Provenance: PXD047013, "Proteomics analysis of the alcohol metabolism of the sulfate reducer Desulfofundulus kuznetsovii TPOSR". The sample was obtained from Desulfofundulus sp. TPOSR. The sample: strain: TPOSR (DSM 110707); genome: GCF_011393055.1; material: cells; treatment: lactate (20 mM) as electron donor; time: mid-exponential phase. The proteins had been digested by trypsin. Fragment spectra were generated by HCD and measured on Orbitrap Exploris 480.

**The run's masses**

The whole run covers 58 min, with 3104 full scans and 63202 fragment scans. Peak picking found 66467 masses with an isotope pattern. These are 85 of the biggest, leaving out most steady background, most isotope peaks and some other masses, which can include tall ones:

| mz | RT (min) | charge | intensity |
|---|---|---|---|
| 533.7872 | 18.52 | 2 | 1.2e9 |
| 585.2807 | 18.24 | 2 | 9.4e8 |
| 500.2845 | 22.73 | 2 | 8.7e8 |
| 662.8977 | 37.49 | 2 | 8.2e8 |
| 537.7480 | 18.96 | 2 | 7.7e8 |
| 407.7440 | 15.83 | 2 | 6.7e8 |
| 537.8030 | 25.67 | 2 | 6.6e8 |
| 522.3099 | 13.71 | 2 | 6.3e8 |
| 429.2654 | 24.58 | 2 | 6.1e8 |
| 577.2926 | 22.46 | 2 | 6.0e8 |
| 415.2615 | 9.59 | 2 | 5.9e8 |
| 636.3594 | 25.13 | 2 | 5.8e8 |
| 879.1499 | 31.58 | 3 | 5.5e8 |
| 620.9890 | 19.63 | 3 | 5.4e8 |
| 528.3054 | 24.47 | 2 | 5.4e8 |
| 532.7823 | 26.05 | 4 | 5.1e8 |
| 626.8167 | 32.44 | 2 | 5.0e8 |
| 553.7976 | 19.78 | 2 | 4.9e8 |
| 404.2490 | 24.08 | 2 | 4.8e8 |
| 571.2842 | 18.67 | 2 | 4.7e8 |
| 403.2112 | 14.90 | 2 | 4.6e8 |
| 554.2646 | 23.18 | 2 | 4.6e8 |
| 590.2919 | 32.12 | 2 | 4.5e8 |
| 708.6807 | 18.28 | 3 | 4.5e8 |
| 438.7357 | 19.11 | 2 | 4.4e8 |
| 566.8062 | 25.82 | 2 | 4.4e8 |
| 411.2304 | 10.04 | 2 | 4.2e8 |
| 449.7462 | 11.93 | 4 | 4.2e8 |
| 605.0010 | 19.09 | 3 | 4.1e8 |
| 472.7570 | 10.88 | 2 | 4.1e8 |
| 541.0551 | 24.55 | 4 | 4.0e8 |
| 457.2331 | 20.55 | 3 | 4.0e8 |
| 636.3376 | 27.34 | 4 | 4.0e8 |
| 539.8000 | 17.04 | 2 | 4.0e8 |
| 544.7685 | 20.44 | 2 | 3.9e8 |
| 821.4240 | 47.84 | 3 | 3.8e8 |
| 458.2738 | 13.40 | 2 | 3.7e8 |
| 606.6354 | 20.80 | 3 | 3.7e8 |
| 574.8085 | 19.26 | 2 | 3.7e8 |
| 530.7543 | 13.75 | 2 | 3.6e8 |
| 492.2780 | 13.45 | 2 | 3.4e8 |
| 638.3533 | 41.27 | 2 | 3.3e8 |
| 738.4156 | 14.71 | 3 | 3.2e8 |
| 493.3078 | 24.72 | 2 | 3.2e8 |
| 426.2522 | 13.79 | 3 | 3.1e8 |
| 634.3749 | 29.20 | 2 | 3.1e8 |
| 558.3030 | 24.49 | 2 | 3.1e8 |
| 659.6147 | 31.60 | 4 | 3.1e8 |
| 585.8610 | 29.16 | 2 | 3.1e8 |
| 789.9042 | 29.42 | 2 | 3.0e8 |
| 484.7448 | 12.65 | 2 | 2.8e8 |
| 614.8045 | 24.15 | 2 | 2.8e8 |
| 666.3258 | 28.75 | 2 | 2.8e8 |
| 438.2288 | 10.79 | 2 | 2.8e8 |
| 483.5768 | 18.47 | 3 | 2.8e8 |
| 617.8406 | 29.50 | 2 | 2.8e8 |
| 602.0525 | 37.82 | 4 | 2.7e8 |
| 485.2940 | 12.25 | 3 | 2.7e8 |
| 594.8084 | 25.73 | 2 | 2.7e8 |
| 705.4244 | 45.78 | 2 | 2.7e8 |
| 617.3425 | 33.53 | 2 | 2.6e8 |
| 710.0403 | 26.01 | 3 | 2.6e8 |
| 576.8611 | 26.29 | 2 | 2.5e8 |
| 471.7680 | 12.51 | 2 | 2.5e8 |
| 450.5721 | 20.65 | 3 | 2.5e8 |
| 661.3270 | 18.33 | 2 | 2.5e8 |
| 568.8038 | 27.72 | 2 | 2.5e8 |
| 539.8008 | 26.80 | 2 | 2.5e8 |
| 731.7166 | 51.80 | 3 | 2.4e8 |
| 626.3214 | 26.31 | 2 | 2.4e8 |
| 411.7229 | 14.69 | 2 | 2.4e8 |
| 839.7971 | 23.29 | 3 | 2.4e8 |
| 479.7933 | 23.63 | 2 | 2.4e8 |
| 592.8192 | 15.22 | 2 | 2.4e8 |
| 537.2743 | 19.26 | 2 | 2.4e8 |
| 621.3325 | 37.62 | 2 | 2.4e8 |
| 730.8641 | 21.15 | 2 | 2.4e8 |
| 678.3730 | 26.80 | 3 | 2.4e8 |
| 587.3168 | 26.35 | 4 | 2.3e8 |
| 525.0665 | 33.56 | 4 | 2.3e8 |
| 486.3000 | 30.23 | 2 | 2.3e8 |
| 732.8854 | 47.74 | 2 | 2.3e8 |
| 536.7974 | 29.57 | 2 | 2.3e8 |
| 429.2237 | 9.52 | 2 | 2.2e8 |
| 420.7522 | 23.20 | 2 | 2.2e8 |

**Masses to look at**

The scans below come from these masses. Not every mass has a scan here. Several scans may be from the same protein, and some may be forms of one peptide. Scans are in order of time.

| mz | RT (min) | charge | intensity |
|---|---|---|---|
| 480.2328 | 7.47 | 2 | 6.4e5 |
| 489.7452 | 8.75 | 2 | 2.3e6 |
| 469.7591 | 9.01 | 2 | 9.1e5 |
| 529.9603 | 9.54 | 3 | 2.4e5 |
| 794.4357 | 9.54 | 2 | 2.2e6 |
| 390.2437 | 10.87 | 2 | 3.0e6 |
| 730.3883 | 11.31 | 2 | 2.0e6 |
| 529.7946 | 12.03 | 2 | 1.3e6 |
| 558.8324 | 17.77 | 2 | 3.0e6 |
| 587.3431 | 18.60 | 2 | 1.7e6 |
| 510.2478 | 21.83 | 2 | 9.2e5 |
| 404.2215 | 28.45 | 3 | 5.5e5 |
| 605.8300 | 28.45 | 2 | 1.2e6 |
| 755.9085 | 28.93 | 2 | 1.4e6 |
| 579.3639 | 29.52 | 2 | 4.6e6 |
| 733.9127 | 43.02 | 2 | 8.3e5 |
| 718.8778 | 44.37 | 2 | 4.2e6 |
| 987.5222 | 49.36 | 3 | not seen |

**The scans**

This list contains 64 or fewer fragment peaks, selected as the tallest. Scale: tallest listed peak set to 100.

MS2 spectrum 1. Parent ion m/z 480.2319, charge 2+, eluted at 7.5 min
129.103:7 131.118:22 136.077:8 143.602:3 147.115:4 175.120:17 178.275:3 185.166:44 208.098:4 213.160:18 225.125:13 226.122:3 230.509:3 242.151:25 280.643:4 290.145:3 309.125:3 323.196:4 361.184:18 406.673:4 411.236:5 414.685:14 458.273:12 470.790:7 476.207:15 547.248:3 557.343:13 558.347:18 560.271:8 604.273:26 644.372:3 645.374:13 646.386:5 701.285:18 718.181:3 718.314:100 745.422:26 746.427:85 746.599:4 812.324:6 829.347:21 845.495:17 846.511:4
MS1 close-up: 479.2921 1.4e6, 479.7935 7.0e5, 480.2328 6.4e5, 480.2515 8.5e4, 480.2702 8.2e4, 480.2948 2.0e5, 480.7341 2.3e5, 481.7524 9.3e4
Explained peaks:
* 175.120 = y1
* 225.125 = b2-17
* 242.151 = b2
* 290.145 = y2
* 361.184 = y3
* 414.685 = y8-18(2+)
* 476.207 = y4
* 547.248 = y5
* 604.273 = y6
* 701.285 = y7-17
* 718.314 = y7
* 829.347 = y8-17
What it could be:
1) LQNGADADR | 0.99
Protein: Sigma-B regulation protein RsbU (Phosphoserine phosphatase) (SAMN02745219_03302, A0A1M6M1P5, Desulfofundulus thermosubterraneus)

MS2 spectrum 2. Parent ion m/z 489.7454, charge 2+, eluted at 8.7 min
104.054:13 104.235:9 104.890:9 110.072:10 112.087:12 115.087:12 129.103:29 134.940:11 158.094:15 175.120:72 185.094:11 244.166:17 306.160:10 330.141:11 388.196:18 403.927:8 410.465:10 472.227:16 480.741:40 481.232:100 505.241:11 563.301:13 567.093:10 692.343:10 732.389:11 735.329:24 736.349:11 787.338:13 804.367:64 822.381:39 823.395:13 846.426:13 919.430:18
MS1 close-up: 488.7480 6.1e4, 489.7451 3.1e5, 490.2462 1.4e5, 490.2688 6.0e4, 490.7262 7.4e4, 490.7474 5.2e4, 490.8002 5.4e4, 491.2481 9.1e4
Explained peaks: no ion series assigned
What it could be: no confident match

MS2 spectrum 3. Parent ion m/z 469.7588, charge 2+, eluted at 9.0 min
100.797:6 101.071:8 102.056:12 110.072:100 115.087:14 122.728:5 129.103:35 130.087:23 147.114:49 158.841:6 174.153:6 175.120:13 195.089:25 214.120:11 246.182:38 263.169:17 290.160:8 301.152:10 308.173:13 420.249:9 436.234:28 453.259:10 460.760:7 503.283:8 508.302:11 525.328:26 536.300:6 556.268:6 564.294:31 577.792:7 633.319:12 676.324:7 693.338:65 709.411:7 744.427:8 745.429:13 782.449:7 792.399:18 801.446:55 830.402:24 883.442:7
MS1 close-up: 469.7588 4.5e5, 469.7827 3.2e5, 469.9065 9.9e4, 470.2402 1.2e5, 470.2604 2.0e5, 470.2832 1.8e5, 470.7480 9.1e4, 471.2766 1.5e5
Explained peaks:
* 101.071 = immonium Q
* 102.056 = immonium E
* 110.072 = immonium H
* 129.103 = y1-18
* 130.087 = y1-17
* 147.114 = y1
* 195.089 = b2
* 246.182 = y2
* 290.160 = b3-18
* 308.173 = b3
* 436.234 = b4
* 460.760 = parent-18(2+)
* 503.283 = y4
* 536.300 = a5
* 564.294 = b5
* 693.338 = b6
* 744.427 = y6
* 792.399 = b7
* 801.446 = y7
What it could be:
1) HGLQQEVK | 0.99
Protein: NADH-quinone oxidoreductase subunit NuoF (nuoF, A0A6N7ILE2, Desulfofundulus thermobenzoicus)

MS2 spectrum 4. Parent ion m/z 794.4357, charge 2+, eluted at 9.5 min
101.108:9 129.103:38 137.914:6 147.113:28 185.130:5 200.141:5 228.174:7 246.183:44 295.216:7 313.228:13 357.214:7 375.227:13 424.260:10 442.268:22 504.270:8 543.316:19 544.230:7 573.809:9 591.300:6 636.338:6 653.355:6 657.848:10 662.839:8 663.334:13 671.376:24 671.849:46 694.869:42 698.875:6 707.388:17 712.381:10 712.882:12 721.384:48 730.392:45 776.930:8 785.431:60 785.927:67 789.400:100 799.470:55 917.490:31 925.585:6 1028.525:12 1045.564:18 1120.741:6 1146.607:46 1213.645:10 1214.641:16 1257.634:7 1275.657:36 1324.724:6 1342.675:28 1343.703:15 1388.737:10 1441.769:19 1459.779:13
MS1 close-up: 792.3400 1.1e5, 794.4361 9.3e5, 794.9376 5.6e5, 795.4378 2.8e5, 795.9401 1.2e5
Explained peaks:
* 101.108 = a1
* 129.103 = y1-18
* 147.113 = y1
* 185.130 = int. AL
* 200.141 = b2
* 228.174 = y2-18
* 246.183 = y2
* 295.216 = b3-18
* 313.228 = b3
* 357.214 = y3-18
* 375.227 = y3
* 424.260 = b4-18
* 442.268 = b4
* 504.270 = y4
* 543.316 = b5
* 544.230 = int. PTSEE
* 573.809 = y10(2+)
* 591.300 = y5
* 653.355 = b6-18
* 662.839 = b12-18(2+)
* 663.334 = b12-17(2+)
* 671.376 = b6
* 671.849 = b12(2+)
* 694.869 = y12(2+)
* 712.381 = b13-18(2+)
* 712.882 = b13-17(2+)
* 721.384 = b13(2+)
* 730.392 = y13(2+)
* 785.431 = parent-18(2+)
* 785.927 = parent-17(2+)
* 789.400 = y7
* 799.470 = b7
* 917.490 = y8
* 1028.525 = y9-17
* 1045.564 = y9
* 1146.607 = y10
* 1213.645 = b11
* 1257.634 = y11-18
* 1275.657 = y11
* 1342.675 = b12
* 1388.737 = y12
* 1441.769 = b13
* 1459.779 = y13
What it could be:
1) KALETQKPTSEEVK | 0.99
Protein: histidine kinase (SAMN02745219_00661, A0A1M6CFJ7, Desulfofundulus thermosubterraneus)

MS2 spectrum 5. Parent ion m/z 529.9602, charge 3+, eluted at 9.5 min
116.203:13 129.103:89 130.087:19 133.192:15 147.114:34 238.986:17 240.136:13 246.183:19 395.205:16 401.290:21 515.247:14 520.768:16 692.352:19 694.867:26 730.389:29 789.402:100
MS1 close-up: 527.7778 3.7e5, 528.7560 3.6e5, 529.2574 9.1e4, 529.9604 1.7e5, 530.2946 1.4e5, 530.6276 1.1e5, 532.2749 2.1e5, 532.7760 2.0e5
The same neutral mass as scan 4, at another charge and at about the same time. Shared peaks include scan 4's y1, y2, y7, y12(2+) and y13(2+).
Explained peaks:
* 129.103 = y1-18
* 130.087 = y1-17
* 147.114 = y1
* 246.183 = y2
* 395.205 = y7(2+)
* 692.352 = y6
* 694.867 = y12(2+)
* 730.389 = y13(2+)
* 789.402 = y7
What it could be:
1) KALETQKPTSEEVK | 0.90
Protein: histidine kinase (SAMN02745219_00661, A0A1M6CFJ7, Desulfofundulus thermosubterraneus)

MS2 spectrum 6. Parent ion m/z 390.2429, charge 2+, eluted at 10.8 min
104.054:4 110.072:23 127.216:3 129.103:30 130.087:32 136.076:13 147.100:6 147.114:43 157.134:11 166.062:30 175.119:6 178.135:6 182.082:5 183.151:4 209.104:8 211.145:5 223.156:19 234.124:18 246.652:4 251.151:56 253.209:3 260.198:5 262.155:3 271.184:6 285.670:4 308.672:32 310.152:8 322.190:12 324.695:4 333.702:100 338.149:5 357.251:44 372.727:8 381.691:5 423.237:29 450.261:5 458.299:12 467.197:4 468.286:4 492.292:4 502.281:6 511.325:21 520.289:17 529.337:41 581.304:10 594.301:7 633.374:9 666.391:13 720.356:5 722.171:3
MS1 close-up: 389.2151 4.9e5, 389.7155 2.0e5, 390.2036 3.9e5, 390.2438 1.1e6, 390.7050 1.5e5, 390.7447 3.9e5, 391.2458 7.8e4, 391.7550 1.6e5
Explained peaks:
* 110.072 = immonium H
* 129.103 = y1-18
* 130.087 = y1-17
* 147.114 = y1
* 183.151 = int. PL-28
* 209.104 = int. HA
* 211.145 = int. PL
* 223.156 = a2
* 251.151 = b2
* 260.198 = y2
* 310.152 = int. HAT
* 322.190 = b3
* 324.695 = y6-18(2+)
* 333.702 = y6(2+)
* 357.251 = y3
* 423.237 = b4
* 458.299 = y4
* 492.292 = a5
* 502.281 = b5-18
* 511.325 = y5-18
* 520.289 = b5
* 529.337 = y5
* 633.374 = b6
* 666.391 = y6
What it could be:
1) LHATPLK | 0.99
Protein: histidine kinase (SAMN02745219_00661, A0A1M6CFJ7, Desulfofundulus thermosubterraneus)

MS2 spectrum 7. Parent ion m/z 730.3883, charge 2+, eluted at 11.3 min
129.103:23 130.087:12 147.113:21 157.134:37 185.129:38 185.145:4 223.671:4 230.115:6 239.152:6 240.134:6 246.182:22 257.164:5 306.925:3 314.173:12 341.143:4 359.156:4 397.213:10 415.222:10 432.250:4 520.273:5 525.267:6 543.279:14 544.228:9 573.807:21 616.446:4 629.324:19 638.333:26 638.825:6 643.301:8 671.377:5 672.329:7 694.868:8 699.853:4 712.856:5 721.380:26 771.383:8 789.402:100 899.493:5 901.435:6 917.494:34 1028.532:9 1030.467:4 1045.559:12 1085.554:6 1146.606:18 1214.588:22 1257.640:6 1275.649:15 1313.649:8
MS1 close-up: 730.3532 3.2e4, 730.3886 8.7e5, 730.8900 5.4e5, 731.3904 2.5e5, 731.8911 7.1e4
Relative to scan 4, this peptide measures about 128.09 Da lighter. Shared peaks include scan 4's y2, y7, y8, y9, y10, y10(2+), y11 and y12(2+). Moved by the same mass: that scan's b3 to 185.129 (b2 here), b4 to 314.173 (b3 here), b5 to 415.222 (b4 here), b6 to 543.279 (b5 here), b7 to 671.377 (b6 here).
Explained peaks:
* 129.103 = y1-18
* 130.087 = y1-17
* 147.113 = y1
* 157.134 = a2
* 185.129 = b2
* 230.115 = int. TQ
* 246.182 = y2
* 257.164 = int. QK
* 314.173 = b3
* 359.156 = int. ETQ
* 397.213 = b4-18
* 415.222 = b4
* 525.267 = b5-18
* 543.279 = b5
* 544.228 = int. PTSEE
* 573.807 = y10(2+)
* 629.324 = y11-18(2+)
* 638.333 = y11(2+)
* 643.301 = int. PTSEEV
* 671.377 = b6
* 694.868 = y12(2+)
* 721.380 = parent-18(2+)
* 771.383 = y7-18
* 789.402 = y7
* 899.493 = y8-18
* 917.494 = y8
* 1028.532 = y9-17
* 1045.559 = y9
* 1085.554 = b10
* 1146.606 = y10
* 1214.588 = b11
* 1257.640 = y11-18
* 1275.649 = y11
* 1313.649 = b12
What it could be:
1) ALETQKPTSEEVK | 0.99
Protein: histidine kinase (SAMN02745219_00661, A0A1M6CFJ7, Desulfofundulus thermosubterraneus)

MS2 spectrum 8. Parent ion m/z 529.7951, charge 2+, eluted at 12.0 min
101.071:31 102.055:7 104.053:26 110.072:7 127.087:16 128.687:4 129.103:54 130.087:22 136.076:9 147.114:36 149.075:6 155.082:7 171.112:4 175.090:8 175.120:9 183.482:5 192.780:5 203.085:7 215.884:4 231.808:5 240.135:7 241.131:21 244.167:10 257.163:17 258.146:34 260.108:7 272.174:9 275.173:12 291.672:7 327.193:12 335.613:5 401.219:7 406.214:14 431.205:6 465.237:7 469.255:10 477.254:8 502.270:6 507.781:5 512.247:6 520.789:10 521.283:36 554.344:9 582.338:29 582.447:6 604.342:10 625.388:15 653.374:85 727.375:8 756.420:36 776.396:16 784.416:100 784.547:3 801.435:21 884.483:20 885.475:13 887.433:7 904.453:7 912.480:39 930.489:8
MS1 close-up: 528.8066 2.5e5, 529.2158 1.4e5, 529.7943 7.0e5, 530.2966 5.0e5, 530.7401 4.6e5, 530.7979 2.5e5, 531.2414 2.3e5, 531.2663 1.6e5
Explained peaks:
* 101.071 = immonium Q
* 104.053 = immonium M
* 129.103 = y1-18
* 130.087 = y1-17
* 147.114 = y1
* 175.090 = int. AM-28
* 203.085 = int. AM
* 241.131 = b2-17
* 257.163 = y2-18
* 258.146 = y2-17
* 260.108 = int. MQ
* 275.173 = y2
* 291.672 = b5(2+)
* 327.193 = b6(2+)
* 401.219 = y7(2+)
* 406.214 = y3
* 469.255 = b4
* 477.254 = y4
* 520.789 = parent-18(2+)
* 521.283 = parent-17(2+)
* 554.344 = a5
* 582.338 = b5
* 653.374 = b6
* 756.420 = a7
* 784.416 = b7
* 801.435 = y7
* 884.483 = a8
* 912.480 = b8
What it could be:
1) TRPNLAMQK | 0.99
Protein: Type I-A CRISPR-associated protein Cas4/Csa1 (cas4a, A0A6N7IM04, Desulfofundulus thermobenzoicus)

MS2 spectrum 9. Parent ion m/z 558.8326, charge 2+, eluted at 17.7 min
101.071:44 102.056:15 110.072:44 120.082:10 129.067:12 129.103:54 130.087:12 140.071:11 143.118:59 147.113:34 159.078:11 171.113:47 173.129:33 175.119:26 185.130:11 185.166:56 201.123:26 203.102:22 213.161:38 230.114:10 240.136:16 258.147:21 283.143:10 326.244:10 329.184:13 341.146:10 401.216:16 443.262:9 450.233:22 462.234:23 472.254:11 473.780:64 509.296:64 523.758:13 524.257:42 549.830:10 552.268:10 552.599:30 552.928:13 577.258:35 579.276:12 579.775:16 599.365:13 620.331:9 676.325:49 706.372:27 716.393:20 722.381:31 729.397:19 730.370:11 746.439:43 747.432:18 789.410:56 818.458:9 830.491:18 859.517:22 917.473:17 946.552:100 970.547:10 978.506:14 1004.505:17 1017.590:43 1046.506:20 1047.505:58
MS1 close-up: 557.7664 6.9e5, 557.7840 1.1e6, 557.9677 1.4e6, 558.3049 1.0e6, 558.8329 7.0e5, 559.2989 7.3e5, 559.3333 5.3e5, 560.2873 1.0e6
Explained peaks:
* 101.071 = immonium Q
* 120.082 = immonium F
* 129.103 = y1-18
* 130.087 = y1-17
* 143.118 = a2
* 147.113 = y1
* 171.113 = b2
* 201.123 = y2-17
* 240.136 = b3-18
* 258.147 = b3
* 329.184 = y3-17
* 443.262 = y4
* 473.780 = y8(2+)
* 509.296 = y9(2+)
* 549.830 = parent-18(2+)
* 599.365 = y5
* 746.439 = y6
* 859.517 = y7
* 946.552 = y8
* 970.547 = b9
* 1017.590 = y9
What it could be:
1) VASLFRPQAK | 0.99
Protein: histidine kinase (SAMN02745219_00661, A0A1M6CFJ7, Desulfofundulus thermosubterraneus)
Looks chimeric with: LVLATQPENPHAPER, charge 3, m/z 557.97; its peaks: y1 175.119, b2 213.161, b3 326.244, y3 401.216, y4 472.254, y9 1046.506

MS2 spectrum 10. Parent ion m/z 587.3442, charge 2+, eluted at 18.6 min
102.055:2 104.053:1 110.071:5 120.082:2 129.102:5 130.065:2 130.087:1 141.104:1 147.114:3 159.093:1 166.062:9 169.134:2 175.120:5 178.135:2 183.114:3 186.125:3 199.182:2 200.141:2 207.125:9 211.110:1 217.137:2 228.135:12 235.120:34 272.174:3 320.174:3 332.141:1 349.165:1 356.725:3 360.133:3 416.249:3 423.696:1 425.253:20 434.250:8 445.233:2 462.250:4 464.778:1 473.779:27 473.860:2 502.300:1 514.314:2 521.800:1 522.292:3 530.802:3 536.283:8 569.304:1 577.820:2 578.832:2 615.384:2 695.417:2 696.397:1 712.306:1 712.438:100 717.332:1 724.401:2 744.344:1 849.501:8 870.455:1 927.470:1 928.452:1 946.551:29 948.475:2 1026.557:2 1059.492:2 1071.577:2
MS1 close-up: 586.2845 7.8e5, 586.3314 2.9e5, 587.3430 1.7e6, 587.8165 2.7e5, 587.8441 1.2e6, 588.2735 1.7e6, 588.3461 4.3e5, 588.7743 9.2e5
Explained peaks:
* 102.055 = immonium E
* 110.071 = immonium H
* 175.120 = y1
* 200.141 = a2
* 207.125 = int. PH-28
* 211.110 = b2-17
* 228.135 = b2
* 235.120 = int. PH
* 349.165 = int. NPH
* 356.725 = y6(2+)
* 416.249 = y7-18(2+)
* 425.253 = y7(2+)
* 434.250 = a4
* 462.250 = b4
* 464.778 = y8-18(2+)
* 473.779 = y8(2+)
* 502.300 = y4
* 521.800 = y9-18(2+)
* 522.292 = y9-17(2+)
* 530.802 = y9(2+)
* 578.832 = parent-17(2+)
* 615.384 = y5
* 695.417 = y6-17
* 712.438 = y6
* 849.501 = y7
* 946.551 = y8
What it could be:
1) INPHPLEVVR | 0.99
Protein: Sigma-B regulation protein RsbU (Phosphoserine phosphatase) (SAMN02745219_03302, A0A1M6M1P5, Desulfofundulus thermosubterraneus)

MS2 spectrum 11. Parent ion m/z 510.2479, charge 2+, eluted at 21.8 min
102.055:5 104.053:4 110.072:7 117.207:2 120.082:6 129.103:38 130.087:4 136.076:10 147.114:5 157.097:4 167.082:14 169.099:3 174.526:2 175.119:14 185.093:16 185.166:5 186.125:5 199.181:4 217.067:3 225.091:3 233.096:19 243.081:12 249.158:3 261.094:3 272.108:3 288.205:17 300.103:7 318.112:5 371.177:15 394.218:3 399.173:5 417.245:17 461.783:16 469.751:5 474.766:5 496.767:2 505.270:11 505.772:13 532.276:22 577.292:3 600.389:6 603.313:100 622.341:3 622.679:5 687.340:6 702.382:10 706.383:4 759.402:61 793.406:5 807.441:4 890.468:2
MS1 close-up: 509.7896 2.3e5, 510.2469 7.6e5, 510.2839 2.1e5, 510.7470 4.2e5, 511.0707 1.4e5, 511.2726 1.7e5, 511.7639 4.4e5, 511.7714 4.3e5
Explained peaks:
* 102.055 = a1
* 104.053 = immonium M
* 129.103 = int. GV-28
* 157.097 = int. GV
* 175.119 = y1
* 233.096 = a2
* 243.081 = b2-18
* 261.094 = b2
* 288.205 = y2
* 300.103 = b3-18
* 318.112 = b3
* 399.173 = b4-18
* 417.245 = y3
* 532.276 = y4
* 603.313 = y5
* 702.382 = y6
* 759.402 = y7
What it could be:
1) EMGVADELR | 0.99
Protein: Type I-A CRISPR-associated protein Cas4/Csa1 (cas4a, A0A6N7IM04, Desulfofundulus thermobenzoicus)

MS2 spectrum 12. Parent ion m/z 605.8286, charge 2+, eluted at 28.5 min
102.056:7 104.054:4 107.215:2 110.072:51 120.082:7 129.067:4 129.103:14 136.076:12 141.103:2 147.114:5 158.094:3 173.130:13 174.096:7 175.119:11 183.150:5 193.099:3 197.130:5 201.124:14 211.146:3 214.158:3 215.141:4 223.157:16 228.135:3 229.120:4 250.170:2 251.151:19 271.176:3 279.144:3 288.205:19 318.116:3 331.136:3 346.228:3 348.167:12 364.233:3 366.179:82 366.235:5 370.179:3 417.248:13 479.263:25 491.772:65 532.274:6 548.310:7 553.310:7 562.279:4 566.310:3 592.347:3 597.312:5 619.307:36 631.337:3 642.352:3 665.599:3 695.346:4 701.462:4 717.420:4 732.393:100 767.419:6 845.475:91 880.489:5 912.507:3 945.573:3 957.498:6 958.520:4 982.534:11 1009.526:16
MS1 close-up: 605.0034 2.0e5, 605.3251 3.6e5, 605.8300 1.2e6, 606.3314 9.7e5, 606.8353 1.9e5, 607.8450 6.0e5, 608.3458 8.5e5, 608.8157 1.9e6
Explained peaks:
* 102.056 = immonium E
* 110.072 = immonium H
* 158.094 = y1-17
* 175.119 = y1
* 201.124 = a2
* 223.157 = int. LH-28
* 229.120 = b2
* 251.151 = int. LH
* 271.176 = y2-17
* 288.205 = y2
* 348.167 = b3-18
* 364.233 = int. LHI
* 366.179 = b3
* 417.248 = y3
* 479.263 = b4
* 491.772 = y8(2+)
* 532.274 = y4
* 548.310 = y9(2+)
* 592.347 = b5
* 597.312 = parent-17(2+)
* 619.307 = y5
* 732.393 = y6
* 845.475 = y7
* 982.534 = y8
What it could be:
1) DLHIISDELR | 0.99
Protein: Type I-A CRISPR-associated protein Cas4/Csa1 (cas4a, A0A6N7IM04, Desulfofundulus thermobenzoicus)

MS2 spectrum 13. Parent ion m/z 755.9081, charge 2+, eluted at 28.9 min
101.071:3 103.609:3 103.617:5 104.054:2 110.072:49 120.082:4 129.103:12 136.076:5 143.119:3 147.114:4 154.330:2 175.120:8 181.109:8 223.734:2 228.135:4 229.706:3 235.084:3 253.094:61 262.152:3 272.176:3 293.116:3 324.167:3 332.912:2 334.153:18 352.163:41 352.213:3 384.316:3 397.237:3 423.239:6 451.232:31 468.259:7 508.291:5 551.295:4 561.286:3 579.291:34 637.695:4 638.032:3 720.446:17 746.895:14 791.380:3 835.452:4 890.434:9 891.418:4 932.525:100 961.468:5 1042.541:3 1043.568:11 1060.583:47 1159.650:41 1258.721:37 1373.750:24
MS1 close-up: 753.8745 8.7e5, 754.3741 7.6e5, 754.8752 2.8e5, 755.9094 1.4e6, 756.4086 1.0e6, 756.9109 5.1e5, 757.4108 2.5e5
Explained peaks:
* 101.071 = immonium Q
* 110.072 = immonium H
* 120.082 = immonium F
* 175.120 = y1
* 228.135 = int. VQ
* 235.084 = b2-18
* 253.094 = b2
* 262.152 = y2
* 324.167 = a3
* 334.153 = b3-18
* 352.163 = b3
* 352.213 = y6-17(2+)
* 423.239 = a4
* 451.232 = b4
* 508.291 = y4
* 551.295 = a5
* 561.286 = b5-18
* 579.291 = b5
* 720.446 = y6
* 746.895 = parent-18(2+)
* 890.434 = b8
* 932.525 = y8
* 1060.583 = y9
* 1159.650 = y10
* 1258.721 = y11
* 1373.750 = y12
What it could be:
1) HDVVQPDVLFVSR | 0.99
Protein: Uma2 family endonuclease (GFC01_06445, A0A6N7IQT8, Desulfofundulus thermobenzoicus)

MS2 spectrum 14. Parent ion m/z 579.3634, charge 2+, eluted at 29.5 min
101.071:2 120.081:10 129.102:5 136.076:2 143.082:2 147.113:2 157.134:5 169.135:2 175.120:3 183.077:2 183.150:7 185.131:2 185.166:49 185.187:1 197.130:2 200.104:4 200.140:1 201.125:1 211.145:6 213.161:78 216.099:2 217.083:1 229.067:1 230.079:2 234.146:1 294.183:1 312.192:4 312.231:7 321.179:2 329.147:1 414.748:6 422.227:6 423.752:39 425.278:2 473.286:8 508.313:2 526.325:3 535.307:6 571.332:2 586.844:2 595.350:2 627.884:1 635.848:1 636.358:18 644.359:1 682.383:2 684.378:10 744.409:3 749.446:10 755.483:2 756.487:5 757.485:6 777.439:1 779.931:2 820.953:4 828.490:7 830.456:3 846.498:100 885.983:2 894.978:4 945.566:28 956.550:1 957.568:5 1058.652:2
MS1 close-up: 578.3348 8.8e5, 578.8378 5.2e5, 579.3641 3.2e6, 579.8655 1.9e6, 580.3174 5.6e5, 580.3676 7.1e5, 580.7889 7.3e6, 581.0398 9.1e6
Explained peaks:
* 129.102 = y1-18
* 147.113 = y1
* 169.135 = int. VP-28
* 183.150 = int. PL-28
* 185.166 = a2
* 197.130 = int. VP
* 211.145 = int. PL
* 213.161 = b2
* 234.146 = y2
* 294.183 = int. PLT-18
* 312.192 = int. PLT
* 312.231 = b3
* 321.179 = y3
* 414.748 = y8-18(2+)
* 422.227 = y4
* 423.752 = y8(2+)
* 425.278 = int. PLTL
* 473.286 = y9(2+)
* 526.325 = int. PLTLT
* 535.307 = y5
* 636.358 = y6
* 749.446 = y7
* 828.490 = y8-18
* 846.498 = y8
* 945.566 = y9
* 1058.652 = y10
What it could be:
1) VIVPLTLTSSK | 0.99
Protein: PQQ-like domain-containing protein (SAMN02745219_02177, A0A1M6I126, Desulfofundulus thermosubterraneus)

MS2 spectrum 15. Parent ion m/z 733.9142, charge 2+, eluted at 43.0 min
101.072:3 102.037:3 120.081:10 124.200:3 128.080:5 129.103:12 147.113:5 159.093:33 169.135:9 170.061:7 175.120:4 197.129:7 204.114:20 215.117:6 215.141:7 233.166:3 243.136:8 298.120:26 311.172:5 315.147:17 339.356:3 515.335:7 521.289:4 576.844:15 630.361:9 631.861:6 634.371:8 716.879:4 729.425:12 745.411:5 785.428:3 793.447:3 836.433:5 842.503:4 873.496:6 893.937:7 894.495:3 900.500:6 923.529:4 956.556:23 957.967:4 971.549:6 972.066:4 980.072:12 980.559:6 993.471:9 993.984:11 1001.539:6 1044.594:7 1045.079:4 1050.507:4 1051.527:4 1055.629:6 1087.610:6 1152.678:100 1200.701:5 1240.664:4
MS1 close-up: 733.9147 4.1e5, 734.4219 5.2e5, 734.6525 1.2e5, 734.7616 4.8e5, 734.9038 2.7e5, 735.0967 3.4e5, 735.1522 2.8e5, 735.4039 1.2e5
Explained peaks:
* 101.072 = immonium Q
* 159.093 = immonium W
* 169.135 = int. PV-28
* 175.120 = y1
* 197.129 = int. PV
* 298.120 = b2-17
* 311.172 = int. PVN
* 315.147 = b2
* 515.335 = y4
* 576.844 = y10(2+)
* 630.361 = y5
* 631.861 = y11-18(2+)
* 729.425 = y6
* 842.503 = y7
* 956.556 = y8
* 1055.629 = y9
* 1152.678 = y10
What it could be:
1) WQPVNLVDIINR | 0.99
Protein: histidine kinase (SAMN02745219_00661, A0A1M6CFJ7, Desulfofundulus thermosubterraneus)

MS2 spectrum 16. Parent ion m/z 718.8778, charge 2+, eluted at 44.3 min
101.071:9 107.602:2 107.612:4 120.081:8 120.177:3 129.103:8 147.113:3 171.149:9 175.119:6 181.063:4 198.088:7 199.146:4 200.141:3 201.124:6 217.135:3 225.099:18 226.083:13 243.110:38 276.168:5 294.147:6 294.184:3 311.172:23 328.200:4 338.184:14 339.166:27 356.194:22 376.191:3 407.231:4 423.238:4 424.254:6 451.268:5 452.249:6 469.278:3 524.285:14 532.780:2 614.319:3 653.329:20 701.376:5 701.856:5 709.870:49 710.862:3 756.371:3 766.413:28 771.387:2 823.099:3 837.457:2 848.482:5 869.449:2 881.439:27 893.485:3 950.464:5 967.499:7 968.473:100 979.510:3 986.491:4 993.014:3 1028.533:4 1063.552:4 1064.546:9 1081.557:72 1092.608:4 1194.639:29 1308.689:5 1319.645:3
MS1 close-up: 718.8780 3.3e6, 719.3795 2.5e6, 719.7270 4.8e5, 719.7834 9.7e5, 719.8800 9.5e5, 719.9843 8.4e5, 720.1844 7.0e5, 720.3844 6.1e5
Explained peaks:
* 101.071 = a1
* 120.081 = immonium F
* 175.119 = y1
* 201.124 = int. LS
* 225.099 = b2-18
* 226.083 = b2-17
* 243.110 = b2
* 276.168 = y2
* 328.200 = a3
* 338.184 = b3-18
* 339.166 = b3-17
* 356.194 = b3
* 423.238 = y3
* 451.268 = b4-18
* 452.249 = b4-17
* 469.278 = b4
* 524.285 = y4
* 653.329 = y5
* 709.870 = parent-18(2+)
* 766.413 = y6
* 881.439 = y7
* 950.464 = y8-18
* 968.473 = y8
* 1063.552 = y9-18
* 1081.557 = y9
* 1194.639 = y10
* 1308.689 = y11
What it could be:
1) QNILSDLETFTR | 0.99
Protein: a variant or close relative of Sigma-B regulation protein RsbU (Phosphoserine phosphatase) (SAMN02745219_03302, A0A1M6M1P5, Desulfofundulus thermosubterraneus)

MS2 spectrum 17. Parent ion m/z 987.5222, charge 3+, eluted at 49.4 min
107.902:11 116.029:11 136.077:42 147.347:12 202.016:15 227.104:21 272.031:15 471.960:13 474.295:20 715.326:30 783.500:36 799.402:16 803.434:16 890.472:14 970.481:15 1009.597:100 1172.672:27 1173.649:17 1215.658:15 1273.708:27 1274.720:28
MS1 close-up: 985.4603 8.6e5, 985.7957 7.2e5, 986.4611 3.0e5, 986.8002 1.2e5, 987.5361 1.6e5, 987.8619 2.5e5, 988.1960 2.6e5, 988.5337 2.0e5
Explained peaks:
* 136.077 = immonium Y
* 227.104 = int. PE
* 474.295 = y4
* 783.500 = y7
* 803.434 = b8
* 890.472 = b9
* 1009.597 = y9
* 1172.672 = y10
* 1273.708 = y11
* 1274.720 = y11 M+1
What it could be:
1) LDGSFLGLSPNLSTDAVTYPEPVIVDLK | 0.90
Protein: Type I-A CRISPR-associated protein Cas4/Csa1 (cas4a, A0A6N7IM04, Desulfofundulus thermobenzoicus)

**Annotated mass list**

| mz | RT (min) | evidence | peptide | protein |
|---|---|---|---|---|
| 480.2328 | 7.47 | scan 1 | LQNGADADR | Sigma-B regulation protein RsbU (Phosphoserine phosphatase) (A0A1M6M1P5) |
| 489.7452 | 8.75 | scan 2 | no label | - |
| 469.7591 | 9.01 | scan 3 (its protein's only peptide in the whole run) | HGLQQEVK | nuoF (rests on one peptide) |
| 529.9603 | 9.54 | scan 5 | KALETQKPTSEEVK | histidine kinase (A0A1M6CFJ7) |
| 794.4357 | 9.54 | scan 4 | KALETQKPTSEEVK | histidine kinase (A0A1M6CFJ7) |
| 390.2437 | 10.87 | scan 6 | LHATPLK | histidine kinase (A0A1M6CFJ7) |
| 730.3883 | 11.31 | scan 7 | ALETQKPTSEEVK | histidine kinase (A0A1M6CFJ7) |
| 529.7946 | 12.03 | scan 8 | TRPNLAMQK | cas4a |
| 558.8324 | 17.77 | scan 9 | VASLFRPQAK | histidine kinase (A0A1M6CFJ7) |
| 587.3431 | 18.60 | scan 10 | INPHPLEVVR | Sigma-B regulation protein RsbU (Phosphoserine phosphatase) (A0A1M6M1P5) |
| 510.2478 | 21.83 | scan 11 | EMGVADELR | cas4a |
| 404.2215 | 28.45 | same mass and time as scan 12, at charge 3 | DLHIISDELR | cas4a |
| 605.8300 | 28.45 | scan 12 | DLHIISDELR | cas4a |
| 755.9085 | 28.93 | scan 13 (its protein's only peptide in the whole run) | HDVVQPDVLFVSR | Uma2 family endonuclease (A0A6N7IQT8) (rests on one peptide) |
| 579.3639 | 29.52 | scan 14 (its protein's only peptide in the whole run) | VIVPLTLTSSK | PQQ-like domain-containing protein (A0A1M6I126) (rests on one peptide) |
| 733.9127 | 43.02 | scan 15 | WQPVNLVDIINR | histidine kinase (A0A1M6CFJ7) |
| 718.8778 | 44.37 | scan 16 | QNILSDLETFTR | a variant or close relative of Sigma-B regulation protein RsbU (Phosphoserine phosphatase) (A0A1M6M1P5) |
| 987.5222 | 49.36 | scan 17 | LDGSFLGLSPNLSTDAVTYPEPVIVDLK | cas4a |

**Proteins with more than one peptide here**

- Scans 1, 10 and 16: 3 peptides of Sigma-B regulation protein RsbU (Phosphoserine phosphatase) (SAMN02745219_03302, A0A1M6M1P5, Desulfofundulus thermosubterraneus) or of its close relatives.
- Scans 4, 5, 6, 7, 9 and 15: 5 peptides of histidine kinase (SAMN02745219_00661, A0A1M6CFJ7, Desulfofundulus thermosubterraneus). These scans cover residues 177-190, 203-209 and 307-328 of its 463 residues.
- Scans 8, 11, 12 and 17: 4 peptides of Type I-A CRISPR-associated protein Cas4/Csa1 (cas4a, A0A6N7IM04, Desulfofundulus thermobenzoicus). These scans cover residues 22-30, 73-81, 189-216 and 263-272 of its 309 residues.